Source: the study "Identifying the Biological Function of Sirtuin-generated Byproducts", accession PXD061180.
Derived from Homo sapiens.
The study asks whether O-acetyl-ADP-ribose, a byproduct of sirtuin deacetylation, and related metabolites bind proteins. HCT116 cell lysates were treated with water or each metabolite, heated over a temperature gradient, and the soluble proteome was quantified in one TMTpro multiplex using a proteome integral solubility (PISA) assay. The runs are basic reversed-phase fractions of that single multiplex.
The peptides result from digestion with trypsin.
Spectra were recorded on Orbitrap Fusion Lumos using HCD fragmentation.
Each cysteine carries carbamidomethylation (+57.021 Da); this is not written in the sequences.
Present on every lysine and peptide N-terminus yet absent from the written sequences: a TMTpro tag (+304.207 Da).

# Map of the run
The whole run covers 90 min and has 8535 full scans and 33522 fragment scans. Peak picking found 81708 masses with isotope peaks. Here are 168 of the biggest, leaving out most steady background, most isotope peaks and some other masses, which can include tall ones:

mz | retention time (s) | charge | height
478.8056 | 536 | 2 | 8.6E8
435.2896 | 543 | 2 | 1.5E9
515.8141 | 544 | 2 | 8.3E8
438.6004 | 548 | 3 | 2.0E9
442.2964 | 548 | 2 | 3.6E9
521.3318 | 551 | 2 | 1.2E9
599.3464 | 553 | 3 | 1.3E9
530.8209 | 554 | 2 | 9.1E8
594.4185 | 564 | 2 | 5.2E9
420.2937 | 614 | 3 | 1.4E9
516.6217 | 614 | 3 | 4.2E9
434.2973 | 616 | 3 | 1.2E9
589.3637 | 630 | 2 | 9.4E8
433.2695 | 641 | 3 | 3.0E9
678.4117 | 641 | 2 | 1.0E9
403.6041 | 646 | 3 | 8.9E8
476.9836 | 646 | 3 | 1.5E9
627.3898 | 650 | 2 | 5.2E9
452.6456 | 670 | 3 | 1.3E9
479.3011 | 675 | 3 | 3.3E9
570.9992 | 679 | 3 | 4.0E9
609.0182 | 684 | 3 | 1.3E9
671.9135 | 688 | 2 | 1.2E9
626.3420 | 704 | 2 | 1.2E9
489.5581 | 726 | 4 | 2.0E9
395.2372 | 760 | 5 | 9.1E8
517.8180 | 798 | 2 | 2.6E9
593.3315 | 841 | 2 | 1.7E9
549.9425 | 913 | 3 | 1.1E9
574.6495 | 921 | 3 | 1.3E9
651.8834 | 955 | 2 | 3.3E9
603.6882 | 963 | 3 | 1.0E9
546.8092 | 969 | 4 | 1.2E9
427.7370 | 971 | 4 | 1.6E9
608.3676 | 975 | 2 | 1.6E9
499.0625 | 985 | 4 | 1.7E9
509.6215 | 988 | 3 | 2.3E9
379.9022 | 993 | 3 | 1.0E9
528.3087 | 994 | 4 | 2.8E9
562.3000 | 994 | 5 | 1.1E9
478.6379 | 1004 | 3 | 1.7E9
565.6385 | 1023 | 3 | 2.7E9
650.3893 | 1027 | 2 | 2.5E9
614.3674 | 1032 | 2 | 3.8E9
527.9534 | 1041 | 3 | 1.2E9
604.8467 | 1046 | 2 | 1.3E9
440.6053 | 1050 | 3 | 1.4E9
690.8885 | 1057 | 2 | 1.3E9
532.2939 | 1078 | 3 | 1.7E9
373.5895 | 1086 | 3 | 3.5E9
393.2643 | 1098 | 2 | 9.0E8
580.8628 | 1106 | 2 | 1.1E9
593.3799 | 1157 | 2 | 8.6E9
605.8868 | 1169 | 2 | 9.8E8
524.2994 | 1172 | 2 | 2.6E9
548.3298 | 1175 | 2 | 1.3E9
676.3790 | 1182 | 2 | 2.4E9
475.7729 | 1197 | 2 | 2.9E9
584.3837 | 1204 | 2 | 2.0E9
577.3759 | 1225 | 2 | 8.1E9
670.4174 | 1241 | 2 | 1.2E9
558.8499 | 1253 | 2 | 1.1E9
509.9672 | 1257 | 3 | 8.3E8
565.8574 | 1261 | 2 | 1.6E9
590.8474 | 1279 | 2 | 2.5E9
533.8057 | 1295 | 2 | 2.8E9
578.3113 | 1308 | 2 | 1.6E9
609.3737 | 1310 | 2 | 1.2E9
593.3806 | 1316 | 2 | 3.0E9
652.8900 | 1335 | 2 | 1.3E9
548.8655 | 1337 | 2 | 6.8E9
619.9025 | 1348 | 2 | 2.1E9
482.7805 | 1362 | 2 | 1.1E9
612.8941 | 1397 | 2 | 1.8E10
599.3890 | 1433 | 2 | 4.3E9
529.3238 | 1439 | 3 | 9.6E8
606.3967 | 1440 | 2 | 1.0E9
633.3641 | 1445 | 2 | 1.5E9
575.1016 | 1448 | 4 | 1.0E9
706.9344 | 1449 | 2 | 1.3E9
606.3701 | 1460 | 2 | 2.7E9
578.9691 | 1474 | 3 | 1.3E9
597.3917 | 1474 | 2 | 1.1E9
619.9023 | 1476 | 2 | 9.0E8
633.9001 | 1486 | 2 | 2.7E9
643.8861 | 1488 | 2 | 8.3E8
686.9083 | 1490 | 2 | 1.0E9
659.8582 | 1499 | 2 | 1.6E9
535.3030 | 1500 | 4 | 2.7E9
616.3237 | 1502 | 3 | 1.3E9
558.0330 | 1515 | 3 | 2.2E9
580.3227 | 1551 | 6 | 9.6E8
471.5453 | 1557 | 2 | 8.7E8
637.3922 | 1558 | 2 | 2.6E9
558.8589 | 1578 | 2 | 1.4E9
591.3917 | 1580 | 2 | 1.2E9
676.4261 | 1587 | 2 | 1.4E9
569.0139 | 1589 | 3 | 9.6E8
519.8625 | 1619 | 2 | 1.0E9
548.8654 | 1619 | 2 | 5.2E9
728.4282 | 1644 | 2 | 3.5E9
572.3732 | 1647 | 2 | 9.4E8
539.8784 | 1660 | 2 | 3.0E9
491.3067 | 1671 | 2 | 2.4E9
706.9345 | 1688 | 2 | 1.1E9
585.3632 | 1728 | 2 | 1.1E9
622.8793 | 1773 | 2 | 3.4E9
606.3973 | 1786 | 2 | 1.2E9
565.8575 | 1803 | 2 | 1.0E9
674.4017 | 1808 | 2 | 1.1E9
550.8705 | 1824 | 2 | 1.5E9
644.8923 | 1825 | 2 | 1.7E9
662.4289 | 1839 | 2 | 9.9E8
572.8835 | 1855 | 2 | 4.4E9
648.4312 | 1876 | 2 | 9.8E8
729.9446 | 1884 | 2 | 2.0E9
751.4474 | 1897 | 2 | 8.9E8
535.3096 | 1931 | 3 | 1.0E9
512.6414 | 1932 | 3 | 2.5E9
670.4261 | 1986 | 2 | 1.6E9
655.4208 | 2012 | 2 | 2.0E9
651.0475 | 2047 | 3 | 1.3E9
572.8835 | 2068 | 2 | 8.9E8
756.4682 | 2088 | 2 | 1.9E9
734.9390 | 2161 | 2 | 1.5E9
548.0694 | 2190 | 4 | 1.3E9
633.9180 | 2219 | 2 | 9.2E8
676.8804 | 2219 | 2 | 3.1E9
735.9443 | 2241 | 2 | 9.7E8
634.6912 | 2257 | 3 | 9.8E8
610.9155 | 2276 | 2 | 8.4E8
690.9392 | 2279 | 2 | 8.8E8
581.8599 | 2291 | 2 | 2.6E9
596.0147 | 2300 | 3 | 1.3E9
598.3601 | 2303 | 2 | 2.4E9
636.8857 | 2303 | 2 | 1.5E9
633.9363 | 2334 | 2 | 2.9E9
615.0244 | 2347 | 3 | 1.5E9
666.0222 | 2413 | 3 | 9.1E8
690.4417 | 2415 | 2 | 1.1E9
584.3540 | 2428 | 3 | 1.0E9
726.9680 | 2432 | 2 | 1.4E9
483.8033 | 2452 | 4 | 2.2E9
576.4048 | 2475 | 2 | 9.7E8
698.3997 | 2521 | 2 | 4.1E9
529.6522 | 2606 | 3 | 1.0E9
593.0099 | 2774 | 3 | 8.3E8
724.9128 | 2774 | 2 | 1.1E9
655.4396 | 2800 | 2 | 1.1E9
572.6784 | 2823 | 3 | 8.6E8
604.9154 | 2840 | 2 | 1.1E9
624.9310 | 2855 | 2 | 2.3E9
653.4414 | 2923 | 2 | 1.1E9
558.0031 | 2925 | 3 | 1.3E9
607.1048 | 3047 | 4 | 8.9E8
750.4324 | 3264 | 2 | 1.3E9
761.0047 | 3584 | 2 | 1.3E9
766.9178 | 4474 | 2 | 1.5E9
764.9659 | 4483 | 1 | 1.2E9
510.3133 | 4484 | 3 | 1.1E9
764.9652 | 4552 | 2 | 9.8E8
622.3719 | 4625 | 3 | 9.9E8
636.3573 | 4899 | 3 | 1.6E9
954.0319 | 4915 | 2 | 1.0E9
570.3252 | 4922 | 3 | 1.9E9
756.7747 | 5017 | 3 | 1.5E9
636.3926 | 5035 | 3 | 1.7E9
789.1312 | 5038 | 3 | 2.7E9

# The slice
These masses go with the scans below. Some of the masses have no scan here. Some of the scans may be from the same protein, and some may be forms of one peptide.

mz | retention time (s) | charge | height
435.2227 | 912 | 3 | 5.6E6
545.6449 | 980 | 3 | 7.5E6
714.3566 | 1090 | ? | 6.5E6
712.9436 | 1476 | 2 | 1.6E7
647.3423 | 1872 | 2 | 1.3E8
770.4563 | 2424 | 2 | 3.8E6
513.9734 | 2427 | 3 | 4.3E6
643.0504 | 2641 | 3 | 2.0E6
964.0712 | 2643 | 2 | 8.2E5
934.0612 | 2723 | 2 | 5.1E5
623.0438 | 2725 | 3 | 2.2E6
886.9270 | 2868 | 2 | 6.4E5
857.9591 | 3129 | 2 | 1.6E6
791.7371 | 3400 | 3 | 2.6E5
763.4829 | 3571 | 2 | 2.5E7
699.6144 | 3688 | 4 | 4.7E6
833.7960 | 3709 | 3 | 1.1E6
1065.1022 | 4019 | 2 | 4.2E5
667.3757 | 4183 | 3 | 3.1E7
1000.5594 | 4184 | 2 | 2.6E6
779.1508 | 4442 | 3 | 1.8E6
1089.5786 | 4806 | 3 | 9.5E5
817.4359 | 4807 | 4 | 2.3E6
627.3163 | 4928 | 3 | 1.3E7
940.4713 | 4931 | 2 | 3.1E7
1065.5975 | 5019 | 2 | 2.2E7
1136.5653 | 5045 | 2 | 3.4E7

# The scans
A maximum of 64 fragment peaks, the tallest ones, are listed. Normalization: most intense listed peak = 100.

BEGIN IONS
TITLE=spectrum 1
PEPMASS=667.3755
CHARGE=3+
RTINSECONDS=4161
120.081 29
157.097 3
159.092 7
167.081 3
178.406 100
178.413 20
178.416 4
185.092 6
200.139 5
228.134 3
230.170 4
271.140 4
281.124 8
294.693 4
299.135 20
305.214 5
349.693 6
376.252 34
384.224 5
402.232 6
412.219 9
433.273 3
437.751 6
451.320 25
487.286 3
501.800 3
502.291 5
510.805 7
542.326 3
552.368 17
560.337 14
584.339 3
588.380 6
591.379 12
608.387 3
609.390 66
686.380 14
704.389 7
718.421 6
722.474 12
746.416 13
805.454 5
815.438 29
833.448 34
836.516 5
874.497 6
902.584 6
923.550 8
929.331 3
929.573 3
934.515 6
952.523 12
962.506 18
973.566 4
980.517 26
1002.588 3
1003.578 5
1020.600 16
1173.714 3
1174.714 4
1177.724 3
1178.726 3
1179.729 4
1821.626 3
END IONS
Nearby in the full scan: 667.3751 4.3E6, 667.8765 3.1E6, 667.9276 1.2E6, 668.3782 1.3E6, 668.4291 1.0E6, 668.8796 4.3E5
Rank 1: APSWSFPSNLGTK (confidence 99%)
Source protein: Diphthine methyltransferase (DPH7, Q9BTV6)
Annotated peaks: imm F at 120.081; internal-PS-CO at 157.097; imm W at 159.092; internal-PS-H2O at 167.081; internal-PS at 185.092; internal-NL-CO at 200.139; internal-NL at 228.134; internal-PSN-H2O at 281.124; internal-PSN at 299.135; tag ion at 305.214; b_1 at 376.252; internal-PSNL at 412.219; y_1 at 451.320; y_7-H2O++ at 501.800; y_7-NH3++ at 502.291; y_7++ at 510.805; b_3-H2O at 542.326; y_2 at 552.368; b_3 at 560.337; y_8++ at 584.339; y_3-H2O at 591.379; y_3 at 609.390; a_4 at 718.421; y_4 at 722.474; b_4 at 746.416; a_5 at 805.454; b_5-H2O at 815.438; b_5 at 833.448; y_5 at 836.516; y_6 at 923.550; a_6 at 952.523; b_6-H2O at 962.506; b_6 at 980.517; y_7-H2O at 1002.588; y_7-NH3 at 1003.578; y_7 at 1020.600

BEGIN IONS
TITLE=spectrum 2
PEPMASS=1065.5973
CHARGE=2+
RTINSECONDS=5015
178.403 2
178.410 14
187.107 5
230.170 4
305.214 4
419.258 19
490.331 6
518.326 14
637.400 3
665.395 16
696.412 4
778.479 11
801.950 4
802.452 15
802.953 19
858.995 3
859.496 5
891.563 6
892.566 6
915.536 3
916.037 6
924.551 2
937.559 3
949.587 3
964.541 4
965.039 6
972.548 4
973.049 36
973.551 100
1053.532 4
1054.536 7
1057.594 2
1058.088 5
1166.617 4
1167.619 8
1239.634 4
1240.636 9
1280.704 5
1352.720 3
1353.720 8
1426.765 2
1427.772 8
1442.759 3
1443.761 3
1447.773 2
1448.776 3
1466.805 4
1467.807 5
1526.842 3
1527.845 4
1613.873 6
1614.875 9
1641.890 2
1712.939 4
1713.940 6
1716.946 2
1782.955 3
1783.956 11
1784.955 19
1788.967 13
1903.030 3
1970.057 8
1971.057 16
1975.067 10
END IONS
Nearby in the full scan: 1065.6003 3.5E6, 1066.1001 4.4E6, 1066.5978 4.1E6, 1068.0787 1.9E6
Rank 1: NVFIIGATNRPDIIDPA (confidence 80%)
Source protein: Transitional endoplasmic reticulum ATPase (VCP, P55072), if the peptide is right
Annotated peaks: y_2 at 187.107; tag ion at 305.214; b_1 at 419.258; a_2 at 490.331; b_2 at 518.326; a_3 at 637.400; b_3 at 665.395; b_4 at 778.479; b_12++ at 801.950; b_5 at 891.563; b_5 M+1 at 892.566; b_15++ at 972.548; y_12 at 1239.634; y_13 at 1352.720; y_14-NH3 at 1448.776

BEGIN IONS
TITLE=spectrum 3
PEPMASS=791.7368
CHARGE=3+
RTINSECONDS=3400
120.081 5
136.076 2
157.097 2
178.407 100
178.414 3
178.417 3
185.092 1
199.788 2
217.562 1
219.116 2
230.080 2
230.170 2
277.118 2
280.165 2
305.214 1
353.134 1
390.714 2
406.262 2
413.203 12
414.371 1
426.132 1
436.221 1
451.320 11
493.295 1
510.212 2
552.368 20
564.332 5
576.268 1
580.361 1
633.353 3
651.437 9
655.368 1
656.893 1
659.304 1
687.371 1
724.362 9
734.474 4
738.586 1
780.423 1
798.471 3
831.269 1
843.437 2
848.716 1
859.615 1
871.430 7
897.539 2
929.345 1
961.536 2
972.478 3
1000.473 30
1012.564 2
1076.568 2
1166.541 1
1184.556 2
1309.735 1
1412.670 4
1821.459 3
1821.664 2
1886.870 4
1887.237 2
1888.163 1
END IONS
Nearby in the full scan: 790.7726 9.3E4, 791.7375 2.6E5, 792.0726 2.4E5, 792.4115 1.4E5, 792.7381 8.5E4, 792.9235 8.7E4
Rank 1: TSACFEPSLDYM[+15.9949]VTK (confidence 99%)
Source protein: Carbamoyl-phosphate synthase [ammonia], mitochondrial (CPS1, P31327)
Annotated peaks: imm F at 120.081; imm Y at 136.076; tag ion at 305.214; b_1 at 406.262; internal-PSLD at 413.203; internal-DYM[+15.9949] at 426.132; y_1 at 451.320; b_2 at 493.295; y_2 at 552.368; b_3 at 564.332; internal-PSLDY at 576.268; y_3 at 651.437; y_9-CH4SO++ at 655.368; y_9++ at 687.371; b_4 at 724.362; y_4-CH4SO at 734.474; y_4 at 798.471; a_5 at 843.437; b_5 at 871.430; y_5-CH4SO at 897.539; y_5 at 961.536; a_6 at 972.478; b_6 at 1000.473; y_6-CH4SO at 1012.564; y_6 at 1076.568; b_8-H2O at 1166.541; b_8 at 1184.556; y_9-CH4SO at 1309.735; b_10 at 1412.670

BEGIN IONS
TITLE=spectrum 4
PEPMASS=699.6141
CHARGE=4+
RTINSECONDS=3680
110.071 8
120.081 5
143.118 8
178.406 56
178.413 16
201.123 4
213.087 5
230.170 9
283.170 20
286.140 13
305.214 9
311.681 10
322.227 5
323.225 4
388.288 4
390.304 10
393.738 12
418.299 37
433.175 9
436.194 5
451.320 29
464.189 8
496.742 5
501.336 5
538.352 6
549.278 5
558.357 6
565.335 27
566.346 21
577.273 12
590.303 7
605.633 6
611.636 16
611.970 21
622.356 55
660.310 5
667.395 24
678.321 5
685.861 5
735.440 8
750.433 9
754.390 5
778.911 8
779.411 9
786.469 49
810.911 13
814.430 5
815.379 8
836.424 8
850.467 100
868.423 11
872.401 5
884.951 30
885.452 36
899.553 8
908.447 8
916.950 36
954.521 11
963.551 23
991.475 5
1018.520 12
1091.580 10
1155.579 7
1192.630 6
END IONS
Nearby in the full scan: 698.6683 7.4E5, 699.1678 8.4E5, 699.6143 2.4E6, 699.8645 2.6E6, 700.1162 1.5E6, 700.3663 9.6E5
Rank 1: IM[+15.9949]GLDLPDGGHLTHGFM[+15.9949]TDK (confidence 99%)
Source protein: Serine hydroxymethyltransferase, cytosolic (SHMT1, P34896)
Annotated peaks: imm H at 110.071; imm F at 120.081; internal-PD at 213.087; internal-GLD at 286.140; tag ion at 305.214; a_1 at 390.304; b_1 at 418.299; internal-M[+15.9949]GLD at 433.175; y_1 at 451.320; internal-PDGGH at 464.189; b_2-CH4SO at 501.336; b_3-CH4SO at 558.357; b_2 at 565.335; y_2 at 566.346; internal-PDGGHL at 577.273; y_14+++ at 611.636; y_14+++ M+1 at 611.970; b_3 at 622.356; y_3 at 667.395; b_4 at 735.440; y_4-CH4SO at 750.433; y_12-CH4SO++ at 778.911; y_12-CH4SO++ M+1 at 779.411; b_5-CH4SO at 786.469; y_12++ at 810.911; y_4 at 814.430; y_13-CH4SO++ at 836.424; b_5 at 850.467; y_13++ at 868.423; y_14-CH4SO++ at 884.951; y_14-CH4SO++ M+1 at 885.452; b_6-CH4SO at 899.553; y_14++ at 916.950; y_6-CH4SO at 954.521; b_6 at 963.551; y_6 at 1018.520; y_7-CH4SO at 1091.580; y_7 at 1155.579; y_8-CH4SO at 1192.630

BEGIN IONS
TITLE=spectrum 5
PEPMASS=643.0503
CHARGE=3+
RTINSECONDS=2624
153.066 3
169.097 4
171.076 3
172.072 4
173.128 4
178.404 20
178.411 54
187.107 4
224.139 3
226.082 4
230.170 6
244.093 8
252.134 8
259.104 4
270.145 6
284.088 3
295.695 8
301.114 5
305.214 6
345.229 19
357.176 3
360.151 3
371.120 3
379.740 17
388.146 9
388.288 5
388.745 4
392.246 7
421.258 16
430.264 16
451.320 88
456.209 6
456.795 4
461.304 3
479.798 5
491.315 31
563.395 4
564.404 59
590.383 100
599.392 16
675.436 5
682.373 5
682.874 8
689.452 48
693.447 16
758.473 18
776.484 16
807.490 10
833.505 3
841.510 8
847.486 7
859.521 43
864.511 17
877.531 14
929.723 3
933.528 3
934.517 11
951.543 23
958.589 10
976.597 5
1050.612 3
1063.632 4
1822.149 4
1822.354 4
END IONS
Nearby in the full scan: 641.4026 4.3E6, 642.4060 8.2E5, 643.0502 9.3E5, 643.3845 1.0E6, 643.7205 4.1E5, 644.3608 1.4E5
Rank 1: SVVVSTVSGNELK (confidence 99%)
Source protein: Proteasome adapter and scaffold protein ECM29 (ECPAS, Q5VYK3)
Annotated peaks: internal-VS-H2O at 169.097; internal-GN at 172.072; internal-VS at 187.107; internal-NE-H2O at 226.082; internal-NE at 244.093; internal-SGN at 259.104; internal-GNE at 301.114; tag ion at 305.214; internal-NEL at 357.176; internal-SGNE at 388.146; b_1 at 392.246; y_1 at 451.320; b_2 at 491.315; y_2 at 564.404; b_3 at 590.383; y_3-H2O at 675.436; b_4 at 689.452; y_3 at 693.447; b_5-H2O at 758.473; b_5 at 776.484; y_4 at 807.490; y_5-NH3 at 847.486; b_6-H2O at 859.521; y_5 at 864.511; b_6 at 877.531; y_6-H2O at 933.528; y_6-NH3 at 934.517; y_6 at 951.543; b_7-H2O at 958.589; b_7 at 976.597; y_7 at 1050.612; b_8 at 1063.632

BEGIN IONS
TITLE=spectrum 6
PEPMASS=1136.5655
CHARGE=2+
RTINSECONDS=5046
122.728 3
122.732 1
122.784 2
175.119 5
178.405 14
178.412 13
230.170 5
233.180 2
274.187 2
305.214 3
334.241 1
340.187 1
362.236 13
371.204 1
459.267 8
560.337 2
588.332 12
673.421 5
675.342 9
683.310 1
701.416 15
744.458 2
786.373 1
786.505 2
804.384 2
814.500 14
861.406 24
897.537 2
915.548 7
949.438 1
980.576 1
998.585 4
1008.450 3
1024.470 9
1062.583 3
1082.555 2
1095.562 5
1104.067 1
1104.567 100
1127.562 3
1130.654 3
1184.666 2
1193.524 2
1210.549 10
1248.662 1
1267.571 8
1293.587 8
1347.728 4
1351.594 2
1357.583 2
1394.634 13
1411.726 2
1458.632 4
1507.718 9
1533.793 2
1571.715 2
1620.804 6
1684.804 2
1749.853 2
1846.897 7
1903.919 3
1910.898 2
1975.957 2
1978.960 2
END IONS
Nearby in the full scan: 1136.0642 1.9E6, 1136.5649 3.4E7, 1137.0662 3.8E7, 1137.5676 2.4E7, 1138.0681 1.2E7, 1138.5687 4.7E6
Rank 1: no confident match

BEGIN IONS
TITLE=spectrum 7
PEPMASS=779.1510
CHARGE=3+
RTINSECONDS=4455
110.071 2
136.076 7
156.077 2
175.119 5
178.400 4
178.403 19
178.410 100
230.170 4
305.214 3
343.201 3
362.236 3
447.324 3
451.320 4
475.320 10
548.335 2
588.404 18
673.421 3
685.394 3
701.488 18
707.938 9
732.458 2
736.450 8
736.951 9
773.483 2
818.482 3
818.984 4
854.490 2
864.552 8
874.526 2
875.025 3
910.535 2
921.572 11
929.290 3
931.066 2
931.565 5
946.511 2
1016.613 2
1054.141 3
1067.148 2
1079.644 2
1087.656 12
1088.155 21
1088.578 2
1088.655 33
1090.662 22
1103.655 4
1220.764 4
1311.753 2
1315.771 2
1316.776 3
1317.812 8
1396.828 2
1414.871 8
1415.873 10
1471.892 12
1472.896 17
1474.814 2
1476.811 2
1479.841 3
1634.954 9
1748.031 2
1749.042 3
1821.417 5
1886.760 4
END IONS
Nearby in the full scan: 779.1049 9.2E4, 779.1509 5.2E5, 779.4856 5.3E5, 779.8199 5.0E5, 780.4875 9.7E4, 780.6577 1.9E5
Rank 1: GILLYGPPGTGKTLIAR (confidence 99%)
Source protein: Transitional endoplasmic reticulum ATPase (VCP, P55072)
Annotated peaks: imm Y at 136.076; y_1 at 175.119; tag ion at 305.214; b_1 at 362.236; a_2 at 447.324; b_2 at 475.320; b_3 at 588.404; b_4 at 701.488; y_11++ at 707.938; y_12++ at 736.450; y_12++ M+1 at 736.951; b_5 at 864.552; y_14++ at 874.526; y_14++ M+1 at 875.025; b_6 at 921.572; y_15++ at 931.066; y_9 at 1220.764; y_10 at 1317.812; y_11 at 1414.871; y_11 M+1 at 1415.873; y_12 at 1471.892; y_12 M+1 at 1472.896; y_13 at 1634.954; y_14 at 1748.031; y_14 M+1 at 1749.042

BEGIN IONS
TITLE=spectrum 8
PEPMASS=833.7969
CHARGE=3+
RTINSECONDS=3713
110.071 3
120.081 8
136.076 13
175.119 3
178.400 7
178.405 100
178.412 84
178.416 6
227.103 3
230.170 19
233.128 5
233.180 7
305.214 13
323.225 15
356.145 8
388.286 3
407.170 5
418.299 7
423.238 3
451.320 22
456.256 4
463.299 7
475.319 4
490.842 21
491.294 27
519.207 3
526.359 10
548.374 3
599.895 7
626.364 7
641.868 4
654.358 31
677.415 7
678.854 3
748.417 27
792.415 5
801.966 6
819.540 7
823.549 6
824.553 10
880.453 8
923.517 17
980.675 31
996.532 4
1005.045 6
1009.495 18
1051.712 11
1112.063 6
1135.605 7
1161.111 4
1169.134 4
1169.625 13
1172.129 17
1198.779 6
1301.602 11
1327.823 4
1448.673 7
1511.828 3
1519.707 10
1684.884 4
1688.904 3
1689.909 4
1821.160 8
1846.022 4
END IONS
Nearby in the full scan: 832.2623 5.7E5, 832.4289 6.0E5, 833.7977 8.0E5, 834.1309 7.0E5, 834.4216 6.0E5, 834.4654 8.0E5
Rank 1: WYPEEYEFAPKK (confidence 99%)
Source protein: Oligoribonuclease, mitochondrial (REXO2, Q9Y3B8)
Annotated peaks: imm F at 120.081; imm Y at 136.076; tag ion at 305.214; internal-PEE at 356.145; y_1 at 451.320; a_1 at 463.299; y_3++ at 490.842; b_1 at 491.294; internal-YPEE at 519.207; y_4++ at 526.359; y_5++ at 599.895; a_2 at 626.364; b_2 at 654.358; b_4 at 880.453; y_10++ at 923.517; y_3 at 980.675; y_11-NH3++ at 996.532; y_11++ at 1005.045; b_5 at 1009.495; y_4 at 1051.712; y_5 at 1198.779; b_7 at 1301.602; y_6 at 1327.823; b_8 at 1448.673; b_9 at 1519.707; y_10 at 1846.022

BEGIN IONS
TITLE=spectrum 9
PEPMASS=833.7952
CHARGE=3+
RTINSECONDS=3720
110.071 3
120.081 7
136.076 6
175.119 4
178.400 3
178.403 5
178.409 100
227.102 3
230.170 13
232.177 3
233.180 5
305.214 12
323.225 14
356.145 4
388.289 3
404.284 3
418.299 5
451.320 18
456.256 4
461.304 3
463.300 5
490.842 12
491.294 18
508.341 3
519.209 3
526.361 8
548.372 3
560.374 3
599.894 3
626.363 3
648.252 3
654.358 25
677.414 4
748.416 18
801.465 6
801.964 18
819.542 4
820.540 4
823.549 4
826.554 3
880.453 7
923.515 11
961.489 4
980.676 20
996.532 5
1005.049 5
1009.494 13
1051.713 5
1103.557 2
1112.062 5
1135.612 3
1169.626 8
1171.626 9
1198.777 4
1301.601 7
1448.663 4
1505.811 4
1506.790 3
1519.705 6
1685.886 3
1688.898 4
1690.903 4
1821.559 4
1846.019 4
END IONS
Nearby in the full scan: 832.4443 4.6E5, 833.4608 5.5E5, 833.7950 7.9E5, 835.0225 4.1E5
Same precursor as scan 8 and at about the same time. The peaks in common include that scan's y_3++, y_4, y_4++, y_5, y_5++, y_10, y_10++ and y_11++.
Rank 1: WYPEEYEFAPKK (confidence 99%)
Source protein: Oligoribonuclease, mitochondrial (REXO2, Q9Y3B8)
Annotated peaks: imm F at 120.081; imm Y at 136.076; internal-PE at 227.102; tag ion at 305.214; internal-PEE at 356.145; y_1 at 451.320; a_1 at 463.300; y_3++ at 490.842; b_1 at 491.294; internal-YPEE at 519.209; y_4++ at 526.361; y_5++ at 599.894; a_2 at 626.363; internal-PEEYE at 648.252; b_2 at 654.358; y_8-H2O++ at 801.465; b_4 at 880.453; y_10++ at 923.515; y_3 at 980.676; y_11-NH3++ at 996.532; y_11++ at 1005.049; b_5 at 1009.494; y_4 at 1051.713; y_5 at 1198.777; b_7 at 1301.601; b_8 at 1448.663; b_9 at 1519.705; y_10 at 1846.019

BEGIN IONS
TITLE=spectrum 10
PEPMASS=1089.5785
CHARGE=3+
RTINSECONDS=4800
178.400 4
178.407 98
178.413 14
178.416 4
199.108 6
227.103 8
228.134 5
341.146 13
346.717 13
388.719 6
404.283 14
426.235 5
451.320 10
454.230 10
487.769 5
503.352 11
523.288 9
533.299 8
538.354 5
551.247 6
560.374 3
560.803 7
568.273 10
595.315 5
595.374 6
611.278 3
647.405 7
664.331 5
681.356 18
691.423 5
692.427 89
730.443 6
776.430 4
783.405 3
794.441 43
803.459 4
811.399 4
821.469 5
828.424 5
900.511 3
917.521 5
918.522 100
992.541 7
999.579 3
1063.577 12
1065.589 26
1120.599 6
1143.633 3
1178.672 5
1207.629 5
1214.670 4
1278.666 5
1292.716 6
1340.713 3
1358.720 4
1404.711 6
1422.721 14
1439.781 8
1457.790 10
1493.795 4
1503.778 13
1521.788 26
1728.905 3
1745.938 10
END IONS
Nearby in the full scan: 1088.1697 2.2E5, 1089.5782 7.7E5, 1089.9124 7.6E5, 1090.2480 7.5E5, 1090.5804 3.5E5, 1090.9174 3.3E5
Rank 1: VVGSM[+15.9949]PTAGSAGSVPENLNLFPEPGSK (confidence 99%)
Source protein: Stromal membrane-associated protein 2 (SMAP2, Q8WU79)
Annotated peaks: internal-PT at 199.108; internal-PE at 227.103; internal-NL at 228.134; internal-PEN at 341.146; y_4++ at 346.717; b_1 at 404.283; y_1 at 451.320; internal-PENL at 454.230; b_2 at 503.352; y_7++ at 533.299; y_2 at 538.354; b_3 at 560.374; internal-PENLN at 568.273; y_3 at 595.374; b_4 at 647.405; internal-PENLNL at 681.356; y_4 at 692.427; b_5-CH4SO at 730.443; b_5-H2O at 776.430; b_5 at 794.441; y_5-H2O at 803.459; y_5 at 821.469; y_6-H2O at 900.511; y_6 at 918.522; b_7 at 992.541; b_8-CH4SO at 999.579; b_8 at 1063.577; y_7 at 1065.589; b_9 at 1120.599; b_10-CH4SO at 1143.633; y_8 at 1178.672; b_10 at 1207.629; b_11-CH4SO at 1214.670; b_11 at 1278.666; y_9 at 1292.716; b_13-CH4SO at 1358.720; b_13-H2O at 1404.711; b_13 at 1422.721; b_14-CH4SO at 1457.790; a_14 at 1493.795; b_14-H2O at 1503.778; b_14 at 1521.788; y_13-NH3 at 1728.905; y_13 at 1745.938

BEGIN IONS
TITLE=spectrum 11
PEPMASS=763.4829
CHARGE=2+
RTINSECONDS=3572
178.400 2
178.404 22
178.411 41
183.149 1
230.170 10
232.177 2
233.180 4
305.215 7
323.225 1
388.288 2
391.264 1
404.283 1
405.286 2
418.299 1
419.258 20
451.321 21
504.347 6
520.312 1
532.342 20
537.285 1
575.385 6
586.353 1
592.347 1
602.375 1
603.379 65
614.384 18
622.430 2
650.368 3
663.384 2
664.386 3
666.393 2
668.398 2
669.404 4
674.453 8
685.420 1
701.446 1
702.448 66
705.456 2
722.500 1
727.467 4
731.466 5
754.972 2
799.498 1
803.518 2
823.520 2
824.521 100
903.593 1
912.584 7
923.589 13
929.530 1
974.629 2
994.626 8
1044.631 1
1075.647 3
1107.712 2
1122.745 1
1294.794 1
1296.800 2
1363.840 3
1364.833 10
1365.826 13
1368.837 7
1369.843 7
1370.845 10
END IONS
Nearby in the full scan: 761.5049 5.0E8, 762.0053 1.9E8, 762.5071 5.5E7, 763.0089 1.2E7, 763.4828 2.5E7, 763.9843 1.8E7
Rank 1: NLAVPLYK (confidence 99%)
Source protein: Carbamoyl-phosphate synthase [ammonia], mitochondrial (CPS1, P31327)
Annotated peaks: tag ion at 305.215; a_1 at 391.264; b_1 at 419.258; y_1 at 451.321; a_2 at 504.347; b_2 at 532.342; a_3 at 575.385; b_3-NH3 at 586.353; b_3 at 603.379; y_2 at 614.384; a_4 at 674.453; b_4-NH3 at 685.420; b_4 at 702.448; y_3 at 727.467; p-NH3++ at 754.972; b_5 at 799.498; y_4 at 824.521; b_6 at 912.584; y_5 at 923.589; y_6 at 994.626; b_7 at 1075.647; y_7 at 1107.712

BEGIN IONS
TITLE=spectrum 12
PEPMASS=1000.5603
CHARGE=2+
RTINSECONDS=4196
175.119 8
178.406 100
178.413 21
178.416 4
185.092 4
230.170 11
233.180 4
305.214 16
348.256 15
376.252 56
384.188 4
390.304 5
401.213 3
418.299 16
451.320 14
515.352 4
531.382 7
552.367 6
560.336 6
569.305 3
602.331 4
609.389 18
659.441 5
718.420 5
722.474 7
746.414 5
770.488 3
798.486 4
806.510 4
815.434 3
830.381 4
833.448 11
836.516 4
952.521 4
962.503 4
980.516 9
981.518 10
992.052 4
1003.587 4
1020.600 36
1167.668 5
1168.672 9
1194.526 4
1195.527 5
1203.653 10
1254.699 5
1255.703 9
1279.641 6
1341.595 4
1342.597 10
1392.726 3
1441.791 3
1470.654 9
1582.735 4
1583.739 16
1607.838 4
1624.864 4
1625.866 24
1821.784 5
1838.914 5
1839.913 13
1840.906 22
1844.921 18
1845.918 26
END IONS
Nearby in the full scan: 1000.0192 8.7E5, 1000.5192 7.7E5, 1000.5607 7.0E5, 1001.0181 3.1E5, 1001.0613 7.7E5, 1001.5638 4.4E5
The same neutral mass as scan 1, at another charge. Recurring here: that scan's b_5, b_6, y_1, y_2, y_3, y_4, y_5 and y_7.
Rank 1: APSWSFPSNLGTK (confidence 99%)
Source protein: Diphthine methyltransferase (DPH7, Q9BTV6)
Annotated peaks: tag ion at 305.214; a_1 at 348.256; b_1 at 376.252; y_1 at 451.320; y_2 at 552.367; b_3 at 560.336; y_3 at 609.389; a_4 at 718.420; y_4 at 722.474; b_4 at 746.414; b_5-H2O at 815.434; b_5 at 833.448; y_5 at 836.516; a_6 at 952.521; b_6-H2O at 962.503; b_6 at 980.516; b_6 M+1 at 981.518; p-NH3++ at 992.052; y_7 at 1020.600; y_8 at 1167.668; y_9 at 1254.699; y_12-NH3 at 1607.838; y_12 at 1624.864

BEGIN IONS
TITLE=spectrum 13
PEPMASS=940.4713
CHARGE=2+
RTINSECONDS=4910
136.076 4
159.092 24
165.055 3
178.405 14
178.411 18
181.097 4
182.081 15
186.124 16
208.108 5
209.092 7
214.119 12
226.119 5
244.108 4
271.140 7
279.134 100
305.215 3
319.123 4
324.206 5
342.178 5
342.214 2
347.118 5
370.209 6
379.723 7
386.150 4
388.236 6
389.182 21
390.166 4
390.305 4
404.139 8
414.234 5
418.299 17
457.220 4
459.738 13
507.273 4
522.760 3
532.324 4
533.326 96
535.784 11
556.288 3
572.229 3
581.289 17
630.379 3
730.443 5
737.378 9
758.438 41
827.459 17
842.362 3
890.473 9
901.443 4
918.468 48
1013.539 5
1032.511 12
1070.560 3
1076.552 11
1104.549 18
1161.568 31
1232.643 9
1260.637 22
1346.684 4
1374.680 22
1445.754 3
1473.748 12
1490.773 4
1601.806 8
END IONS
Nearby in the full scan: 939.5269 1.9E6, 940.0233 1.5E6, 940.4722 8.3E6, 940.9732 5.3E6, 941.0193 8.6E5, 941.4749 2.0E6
Rank 1: LDPQCWGVNVQPY (confidence 99%)
Source protein: Serine hydroxymethyltransferase, cytosolic (SHMT1, P34896)
Annotated peaks: imm Y at 136.076; imm W at 159.092; y_1 at 182.081; internal-VN-CO at 186.124; internal-VN at 214.119; internal-PQ at 226.119; internal-WG at 244.108; internal-GVN at 271.140; y_2 at 279.134; tag ion at 305.215; internal-CW-CO at 319.123; internal-NVQ at 342.178; internal-CW at 347.118; internal-GVNV at 370.209; internal-PQC at 386.150; y_3-H2O at 389.182; y_3-NH3 at 390.166; a_1 at 390.305; internal-CWG at 404.139; b_1 at 418.299; internal-WGVN at 457.220; b_2 at 533.326; internal-PQCW at 572.229; b_3 at 630.379; a_4 at 730.443; b_4 at 758.438; a_5 at 890.473; b_5-NH3 at 901.443; b_5 at 918.468; a_6 at 1076.552; b_6 at 1104.549; b_7 at 1161.568; a_8 at 1232.643; b_8 at 1260.637; a_9 at 1346.684; b_9 at 1374.680; a_10 at 1445.754; b_10 at 1473.748; b_11 at 1601.806

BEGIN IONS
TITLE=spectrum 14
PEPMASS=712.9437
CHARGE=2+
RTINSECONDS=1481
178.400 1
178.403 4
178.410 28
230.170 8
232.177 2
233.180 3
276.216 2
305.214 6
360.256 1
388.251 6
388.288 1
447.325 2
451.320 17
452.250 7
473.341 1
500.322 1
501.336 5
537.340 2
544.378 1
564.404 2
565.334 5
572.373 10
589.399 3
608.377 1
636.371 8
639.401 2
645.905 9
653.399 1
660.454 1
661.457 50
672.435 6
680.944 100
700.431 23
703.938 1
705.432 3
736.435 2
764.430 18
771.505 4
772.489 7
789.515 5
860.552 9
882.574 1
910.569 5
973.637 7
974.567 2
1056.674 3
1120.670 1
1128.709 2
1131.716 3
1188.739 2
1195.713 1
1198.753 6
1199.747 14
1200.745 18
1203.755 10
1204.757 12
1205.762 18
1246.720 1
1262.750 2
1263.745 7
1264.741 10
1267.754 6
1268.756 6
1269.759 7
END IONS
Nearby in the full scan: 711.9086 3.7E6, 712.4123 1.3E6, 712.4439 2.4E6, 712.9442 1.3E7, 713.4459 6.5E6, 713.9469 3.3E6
Rank 1: M[+15.9949]LAQPLK (confidence 99%)
Source protein: Serine hydroxymethyltransferase, cytosolic (SHMT1, P34896)
Annotated peaks: tag ion at 305.214; y_1 at 451.320; b_1 at 452.250; b_2-CH4SO at 501.336; a_2 at 537.340; y_2 at 564.404; b_2 at 565.334; b_3-CH4SO at 572.373; a_3 at 608.377; b_3 at 636.371; y_3 at 661.457; p-CH4SO++ at 680.944; b_4-CH4SO at 700.431; p-H2O++ at 703.938; a_4 at 736.435; b_4 at 764.430; y_4-H2O at 771.505; y_4-NH3 at 772.489; y_4 at 789.515; y_5 at 860.552; b_6-CH4SO at 910.569; y_6 at 973.637; b_6 at 974.567

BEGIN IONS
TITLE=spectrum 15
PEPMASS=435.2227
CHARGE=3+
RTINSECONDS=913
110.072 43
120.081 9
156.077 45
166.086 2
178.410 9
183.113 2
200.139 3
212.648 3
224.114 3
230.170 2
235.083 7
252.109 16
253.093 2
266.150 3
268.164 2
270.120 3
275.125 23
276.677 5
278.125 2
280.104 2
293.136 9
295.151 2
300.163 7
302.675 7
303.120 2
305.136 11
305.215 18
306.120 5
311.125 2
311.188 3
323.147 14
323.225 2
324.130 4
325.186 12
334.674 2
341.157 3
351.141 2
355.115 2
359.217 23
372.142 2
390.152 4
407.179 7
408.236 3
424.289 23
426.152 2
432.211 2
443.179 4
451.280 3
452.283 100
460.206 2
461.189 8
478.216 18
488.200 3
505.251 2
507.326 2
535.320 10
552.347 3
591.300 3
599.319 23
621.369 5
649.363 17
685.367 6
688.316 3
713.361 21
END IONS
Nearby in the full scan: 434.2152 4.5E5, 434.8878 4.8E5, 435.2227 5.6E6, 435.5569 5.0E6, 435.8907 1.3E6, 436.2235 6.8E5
Rank 1: FM[+15.9949]NLANHH (confidence 99%)
Source protein: Proteasome adapter and scaffold protein ECM29 (ECPAS, Q5VYK3)
Annotated peaks: imm H at 110.072; imm F at 120.081; y_1 at 156.077; internal-NH-CO at 224.114; internal-NH at 252.109; y_2-H2O at 275.125; y_2 at 293.136; tag ion at 305.215; internal-ANH at 323.147; y_3-NH3 at 390.152; y_3 at 407.179; a_1 at 424.289; b_1 at 452.283; y_4-H2O at 460.206; y_4-NH3 at 461.189; y_4 at 478.216; b_2-CH4SO at 535.320; y_5 at 591.300; b_2 at 599.319; b_3-CH4SO at 649.363; a_3 at 685.367; y_6-NH3 at 688.316; b_3 at 713.361

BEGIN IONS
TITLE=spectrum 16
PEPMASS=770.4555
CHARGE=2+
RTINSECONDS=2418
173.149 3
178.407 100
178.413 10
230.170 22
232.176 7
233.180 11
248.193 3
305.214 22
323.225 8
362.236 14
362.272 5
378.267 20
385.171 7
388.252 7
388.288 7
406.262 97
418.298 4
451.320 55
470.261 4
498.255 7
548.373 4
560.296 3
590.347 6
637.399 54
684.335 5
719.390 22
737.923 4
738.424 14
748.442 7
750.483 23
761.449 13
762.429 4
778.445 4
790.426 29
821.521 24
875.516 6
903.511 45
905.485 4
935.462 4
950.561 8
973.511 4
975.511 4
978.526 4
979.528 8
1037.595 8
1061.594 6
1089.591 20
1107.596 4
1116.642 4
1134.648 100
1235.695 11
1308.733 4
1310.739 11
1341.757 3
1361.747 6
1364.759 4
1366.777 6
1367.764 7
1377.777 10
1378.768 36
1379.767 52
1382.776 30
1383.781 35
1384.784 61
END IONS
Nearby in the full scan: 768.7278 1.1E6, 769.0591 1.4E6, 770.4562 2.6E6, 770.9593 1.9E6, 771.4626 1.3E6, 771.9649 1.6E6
Rank 1: TPSEALWK (confidence 99%)
Source protein: General transcription factor 3C polypeptide 4 (GTF3C4, Q9UKN8)
Annotated peaks: tag ion at 305.214; a_1 at 378.267; internal-PSEA at 385.171; b_1 at 406.262; y_1 at 451.320; internal-PSEAL at 498.255; b_3 at 590.347; y_2 at 637.399; internal-PSEALW at 684.335; b_4 at 719.390; y_3 at 750.483; p-H2O++ at 761.449; a_5 at 762.429; b_5 at 790.426; y_4 at 821.521; a_6 at 875.516; b_6 at 903.511; y_5 at 950.561; y_6 at 1037.595; a_7 at 1061.594; b_7 at 1089.591; y_7-H2O at 1116.642; y_7 at 1134.648

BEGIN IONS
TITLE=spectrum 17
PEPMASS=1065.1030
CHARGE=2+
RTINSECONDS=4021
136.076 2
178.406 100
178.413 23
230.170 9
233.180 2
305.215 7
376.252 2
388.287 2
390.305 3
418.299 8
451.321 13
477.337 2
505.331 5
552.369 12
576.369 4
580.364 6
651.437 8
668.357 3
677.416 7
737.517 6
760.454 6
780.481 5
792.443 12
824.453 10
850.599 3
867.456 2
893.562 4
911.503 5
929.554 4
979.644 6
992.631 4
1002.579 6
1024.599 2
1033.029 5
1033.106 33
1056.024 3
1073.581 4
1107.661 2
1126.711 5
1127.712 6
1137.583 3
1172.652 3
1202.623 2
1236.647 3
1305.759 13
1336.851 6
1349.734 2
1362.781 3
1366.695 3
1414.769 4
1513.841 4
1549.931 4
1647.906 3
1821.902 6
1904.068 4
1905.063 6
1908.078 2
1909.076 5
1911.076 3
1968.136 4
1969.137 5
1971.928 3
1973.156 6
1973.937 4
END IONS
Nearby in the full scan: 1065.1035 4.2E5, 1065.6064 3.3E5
Rank 1: LSATM[+15.9949]PTDVLEVTK (confidence 99%)
Source protein: Eukaryotic initiation factor 4A-II (EIF4A2, Q14240)
Annotated peaks: tag ion at 305.215; a_1 at 390.305; b_1 at 418.299; y_1 at 451.321; a_2 at 477.337; b_2 at 505.331; y_2 at 552.369; b_3 at 576.369; y_3 at 651.437; b_4 at 677.416; b_5-CH4SO at 760.454; y_4 at 780.481; b_5 at 824.453; y_5 at 893.562; y_6 at 992.631; p-CH4SO++ at 1033.106; b_8-CH4SO at 1073.581; y_7 at 1107.661; b_8 at 1137.583; b_9-CH4SO at 1172.652; b_9 at 1236.647; y_9 at 1305.759; b_10 at 1349.734; b_11-CH4SO at 1414.769; b_12-CH4SO at 1513.841; y_13-CH4SO at 1647.906

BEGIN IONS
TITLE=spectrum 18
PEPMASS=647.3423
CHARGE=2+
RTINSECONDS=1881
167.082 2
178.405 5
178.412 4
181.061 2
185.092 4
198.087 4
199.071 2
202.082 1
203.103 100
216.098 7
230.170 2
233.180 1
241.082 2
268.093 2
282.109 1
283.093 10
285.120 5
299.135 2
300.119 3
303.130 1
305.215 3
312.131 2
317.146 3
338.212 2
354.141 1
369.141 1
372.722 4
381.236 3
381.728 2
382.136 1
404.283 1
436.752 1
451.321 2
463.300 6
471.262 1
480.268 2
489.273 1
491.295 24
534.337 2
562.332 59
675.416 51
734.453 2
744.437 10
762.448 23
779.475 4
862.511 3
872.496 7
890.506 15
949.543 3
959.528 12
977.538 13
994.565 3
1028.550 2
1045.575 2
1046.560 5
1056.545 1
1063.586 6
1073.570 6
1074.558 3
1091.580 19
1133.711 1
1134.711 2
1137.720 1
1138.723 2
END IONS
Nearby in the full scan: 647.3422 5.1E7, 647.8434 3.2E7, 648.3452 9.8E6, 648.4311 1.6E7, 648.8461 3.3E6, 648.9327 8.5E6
Rank 1: WALSQSNPS (confidence 99%)
Source protein: Transitional endoplasmic reticulum ATPase (VCP, P55072)
Annotated peaks: y_2-H2O at 185.092; internal-SQ-H2O at 198.087; internal-SN at 202.082; y_2 at 203.103; internal-SQ at 216.098; internal-SQS-H2O at 285.120; y_3-H2O at 299.135; y_3-NH3 at 300.119; internal-SQS at 303.130; tag ion at 305.215; y_3 at 317.146; a_1 at 463.300; b_1 at 491.295; a_2 at 534.337; b_2 at 562.332; b_3 at 675.416; a_4 at 734.453; b_4-H2O at 744.437; b_4 at 762.448; a_5 at 862.511; b_5-H2O at 872.496; b_5 at 890.506; a_6 at 949.543; b_6-H2O at 959.528; b_6 at 977.538; a_7 at 1063.586; b_7-H2O at 1073.570; b_7-NH3 at 1074.558; b_7 at 1091.580

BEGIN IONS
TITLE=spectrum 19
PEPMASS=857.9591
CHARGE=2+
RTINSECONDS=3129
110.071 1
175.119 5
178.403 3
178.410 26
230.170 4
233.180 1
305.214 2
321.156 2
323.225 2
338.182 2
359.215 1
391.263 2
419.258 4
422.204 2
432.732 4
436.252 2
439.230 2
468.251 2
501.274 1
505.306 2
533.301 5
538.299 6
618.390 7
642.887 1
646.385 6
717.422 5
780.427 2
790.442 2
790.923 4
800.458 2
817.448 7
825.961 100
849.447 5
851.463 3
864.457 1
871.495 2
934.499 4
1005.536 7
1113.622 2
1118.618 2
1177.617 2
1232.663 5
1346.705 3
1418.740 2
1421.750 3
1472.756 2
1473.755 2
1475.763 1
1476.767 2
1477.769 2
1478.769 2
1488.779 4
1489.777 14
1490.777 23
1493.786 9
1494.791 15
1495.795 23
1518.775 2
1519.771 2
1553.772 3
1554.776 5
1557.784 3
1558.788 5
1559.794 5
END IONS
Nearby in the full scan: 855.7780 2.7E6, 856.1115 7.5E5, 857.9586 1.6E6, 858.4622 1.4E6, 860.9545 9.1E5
Rank 1: NNIAM[+15.9949]ALEVTYR (confidence 99%)
Source protein: ATP synthase peripheral stalk subunit b, mitochondrial (ATP5PB, P24539)
Annotated peaks: y_1 at 175.119; tag ion at 305.214; y_2-NH3 at 321.156; y_2 at 338.182; a_1 at 391.263; b_1 at 419.258; y_3-NH3 at 422.204; y_3 at 439.230; a_2 at 505.306; b_2 at 533.301; y_4 at 538.299; a_3 at 618.390; b_3 at 646.385; b_4 at 717.422; y_6 at 780.427; b_5-CH4SO at 800.458; p-CH4SO++ at 825.961; p-NH3++ at 849.447; y_7 at 851.463; b_5 at 864.457; b_6-CH4SO at 871.495; y_8-CH4SO at 934.499; y_9-CH4SO at 1005.536; b_8-CH4SO at 1113.622; y_10-CH4SO at 1118.618; b_8 at 1177.617; y_11-CH4SO at 1232.663

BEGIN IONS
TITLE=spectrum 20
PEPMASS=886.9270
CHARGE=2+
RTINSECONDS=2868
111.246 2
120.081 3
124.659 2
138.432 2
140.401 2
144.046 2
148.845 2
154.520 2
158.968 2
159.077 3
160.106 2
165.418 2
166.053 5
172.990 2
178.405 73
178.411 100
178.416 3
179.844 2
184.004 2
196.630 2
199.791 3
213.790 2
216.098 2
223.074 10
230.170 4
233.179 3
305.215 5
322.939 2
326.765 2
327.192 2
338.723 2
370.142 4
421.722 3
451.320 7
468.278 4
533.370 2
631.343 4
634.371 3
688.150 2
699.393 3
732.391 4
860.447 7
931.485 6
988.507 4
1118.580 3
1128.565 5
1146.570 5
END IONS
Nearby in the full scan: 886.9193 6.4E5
Rank 1: YYTQAGGTLGSFGM[+15.9949] (confidence 99%)
Source protein: Gamma-tubulin complex component 4 (TUBGCP4, Q9UGJ1)
Annotated peaks: imm F at 120.081; y_2-CH4SO at 159.077; y_1 at 166.053; y_2 at 223.074; tag ion at 305.215; y_3 at 370.142; b_1 at 468.278; b_2 at 631.343; b_3 at 732.391; b_4 at 860.447; b_5 at 931.485; b_6 at 988.507; a_8 at 1118.580; b_8-H2O at 1128.565; b_8 at 1146.570

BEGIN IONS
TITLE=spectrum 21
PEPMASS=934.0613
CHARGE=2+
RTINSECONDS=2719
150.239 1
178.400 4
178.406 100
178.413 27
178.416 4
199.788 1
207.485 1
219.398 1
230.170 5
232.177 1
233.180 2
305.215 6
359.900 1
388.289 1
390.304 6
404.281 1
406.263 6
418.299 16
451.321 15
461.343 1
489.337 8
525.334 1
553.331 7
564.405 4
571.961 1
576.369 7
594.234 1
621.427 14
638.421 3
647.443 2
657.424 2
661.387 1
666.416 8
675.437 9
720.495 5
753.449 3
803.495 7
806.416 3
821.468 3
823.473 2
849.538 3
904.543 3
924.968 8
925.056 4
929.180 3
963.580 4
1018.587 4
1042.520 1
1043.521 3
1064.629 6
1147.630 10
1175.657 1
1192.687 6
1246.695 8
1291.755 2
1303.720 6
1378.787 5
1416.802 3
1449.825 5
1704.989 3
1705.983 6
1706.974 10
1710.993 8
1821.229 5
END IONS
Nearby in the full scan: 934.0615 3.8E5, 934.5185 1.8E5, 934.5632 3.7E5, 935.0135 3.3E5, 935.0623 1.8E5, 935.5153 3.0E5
Rank 1: IASVQTNEVGLK (confidence 99%)
Source protein: Carbamoyl-phosphate synthase [ammonia], mitochondrial (CPS1, P31327)
Annotated peaks: tag ion at 305.215; a_1 at 390.304; b_1 at 418.299; y_1 at 451.321; a_2 at 461.343; b_2 at 489.337; y_2 at 564.405; b_3 at 576.369; y_3 at 621.427; a_4 at 647.443; b_4-H2O at 657.424; b_4 at 675.437; y_4 at 720.495; b_5 at 803.495; y_5 at 849.538; b_6 at 904.543; p-H2O++ at 925.056; y_6 at 963.580; b_7 at 1018.587; y_7 at 1064.629; b_8 at 1147.630; y_8-NH3 at 1175.657; y_8 at 1192.687; b_9 at 1246.695; y_9 at 1291.755; b_10 at 1303.720; y_10 at 1378.787; b_11 at 1416.802; y_11 at 1449.825

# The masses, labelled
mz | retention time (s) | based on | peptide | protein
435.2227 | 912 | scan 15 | FM[+15.9949]NLANHH | ECPAS
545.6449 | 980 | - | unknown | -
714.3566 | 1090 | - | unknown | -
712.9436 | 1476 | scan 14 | M[+15.9949]LAQPLK | SHMT1
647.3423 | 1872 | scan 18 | WALSQSNPS | VCP
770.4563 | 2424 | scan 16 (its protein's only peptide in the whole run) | TPSEALWK | GTF3C4 (rests on one peptide)
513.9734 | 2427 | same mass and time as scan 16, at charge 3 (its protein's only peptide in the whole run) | TPSEALWK | GTF3C4 (rests on one peptide)
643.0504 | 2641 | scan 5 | SVVVSTVSGNELK | ECPAS
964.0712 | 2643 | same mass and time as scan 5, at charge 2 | SVVVSTVSGNELK | ECPAS
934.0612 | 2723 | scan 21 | IASVQTNEVGLK | CPS1
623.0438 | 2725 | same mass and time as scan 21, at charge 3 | IASVQTNEVGLK | CPS1
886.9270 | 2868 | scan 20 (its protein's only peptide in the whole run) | YYTQAGGTLGSFGM[+15.9949] | TUBGCP4 (rests on one peptide)
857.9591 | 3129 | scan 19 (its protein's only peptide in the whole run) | NNIAM[+15.9949]ALEVTYR | ATP5PB (rests on one peptide)
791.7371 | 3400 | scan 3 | TSACFEPSLDYM[+15.9949]VTK | CPS1
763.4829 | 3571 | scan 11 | NLAVPLYK | CPS1
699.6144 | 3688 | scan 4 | IM[+15.9949]GLDLPDGGHLTHGFM[+15.9949]TDK | SHMT1
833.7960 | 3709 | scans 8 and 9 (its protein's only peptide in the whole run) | WYPEEYEFAPKK | REXO2 (rests on one peptide)
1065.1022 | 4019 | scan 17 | LSATM[+15.9949]PTDVLEVTK | EIF4A2
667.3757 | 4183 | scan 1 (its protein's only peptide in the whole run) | APSWSFPSNLGTK | DPH7 (rests on one peptide)
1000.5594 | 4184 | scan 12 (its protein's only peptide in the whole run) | APSWSFPSNLGTK | DPH7 (rests on one peptide)
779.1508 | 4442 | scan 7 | GILLYGPPGTGKTLIAR | VCP
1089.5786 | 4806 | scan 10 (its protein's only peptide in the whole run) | VVGSM[+15.9949]PTAGSAGSVPENLNLFPEPGSK | SMAP2 (rests on one peptide)
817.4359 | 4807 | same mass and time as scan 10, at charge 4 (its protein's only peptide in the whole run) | VVGSM[+15.9949]PTAGSAGSVPENLNLFPEPGSK | SMAP2 (rests on one peptide)
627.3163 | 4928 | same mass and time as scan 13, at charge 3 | LDPQCWGVNVQPY | SHMT1
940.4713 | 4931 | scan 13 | LDPQCWGVNVQPY | SHMT1
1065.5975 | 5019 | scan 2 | NVFIIGATNRPDIIDPA (uncertain) | VCP, if the peptide is right
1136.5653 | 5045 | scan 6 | unknown | -

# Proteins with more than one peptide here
- Scans 3, 11 and 21: 3 peptides of Carbamoyl-phosphate synthase [ammonia], mitochondrial (CPS1, P31327). These scans cover residues 466-477, 758-772 and 1063-1070 of its 1500 residues.
- Scans 4, 13 and 14: 3 peptides of Serine hydroxymethyltransferase, cytosolic (SHMT1, P34896). These scans cover residues 21-27, 106-118 and 138-157 of its 483 residues.
- Scans 5 and 15: 2 peptides of Proteasome adapter and scaffold protein ECM29 (ECPAS, Q5VYK3). These scans cover residues 718-730 and 1085-1092 of its 1845 residues.
- Scans 7 and 18: 2 peptides of Transitional endoplasmic reticulum ATPase (VCP, P55072). These scans cover residues 240-256 and 454-462 of its 806 residues. Scan 2 may belong here too.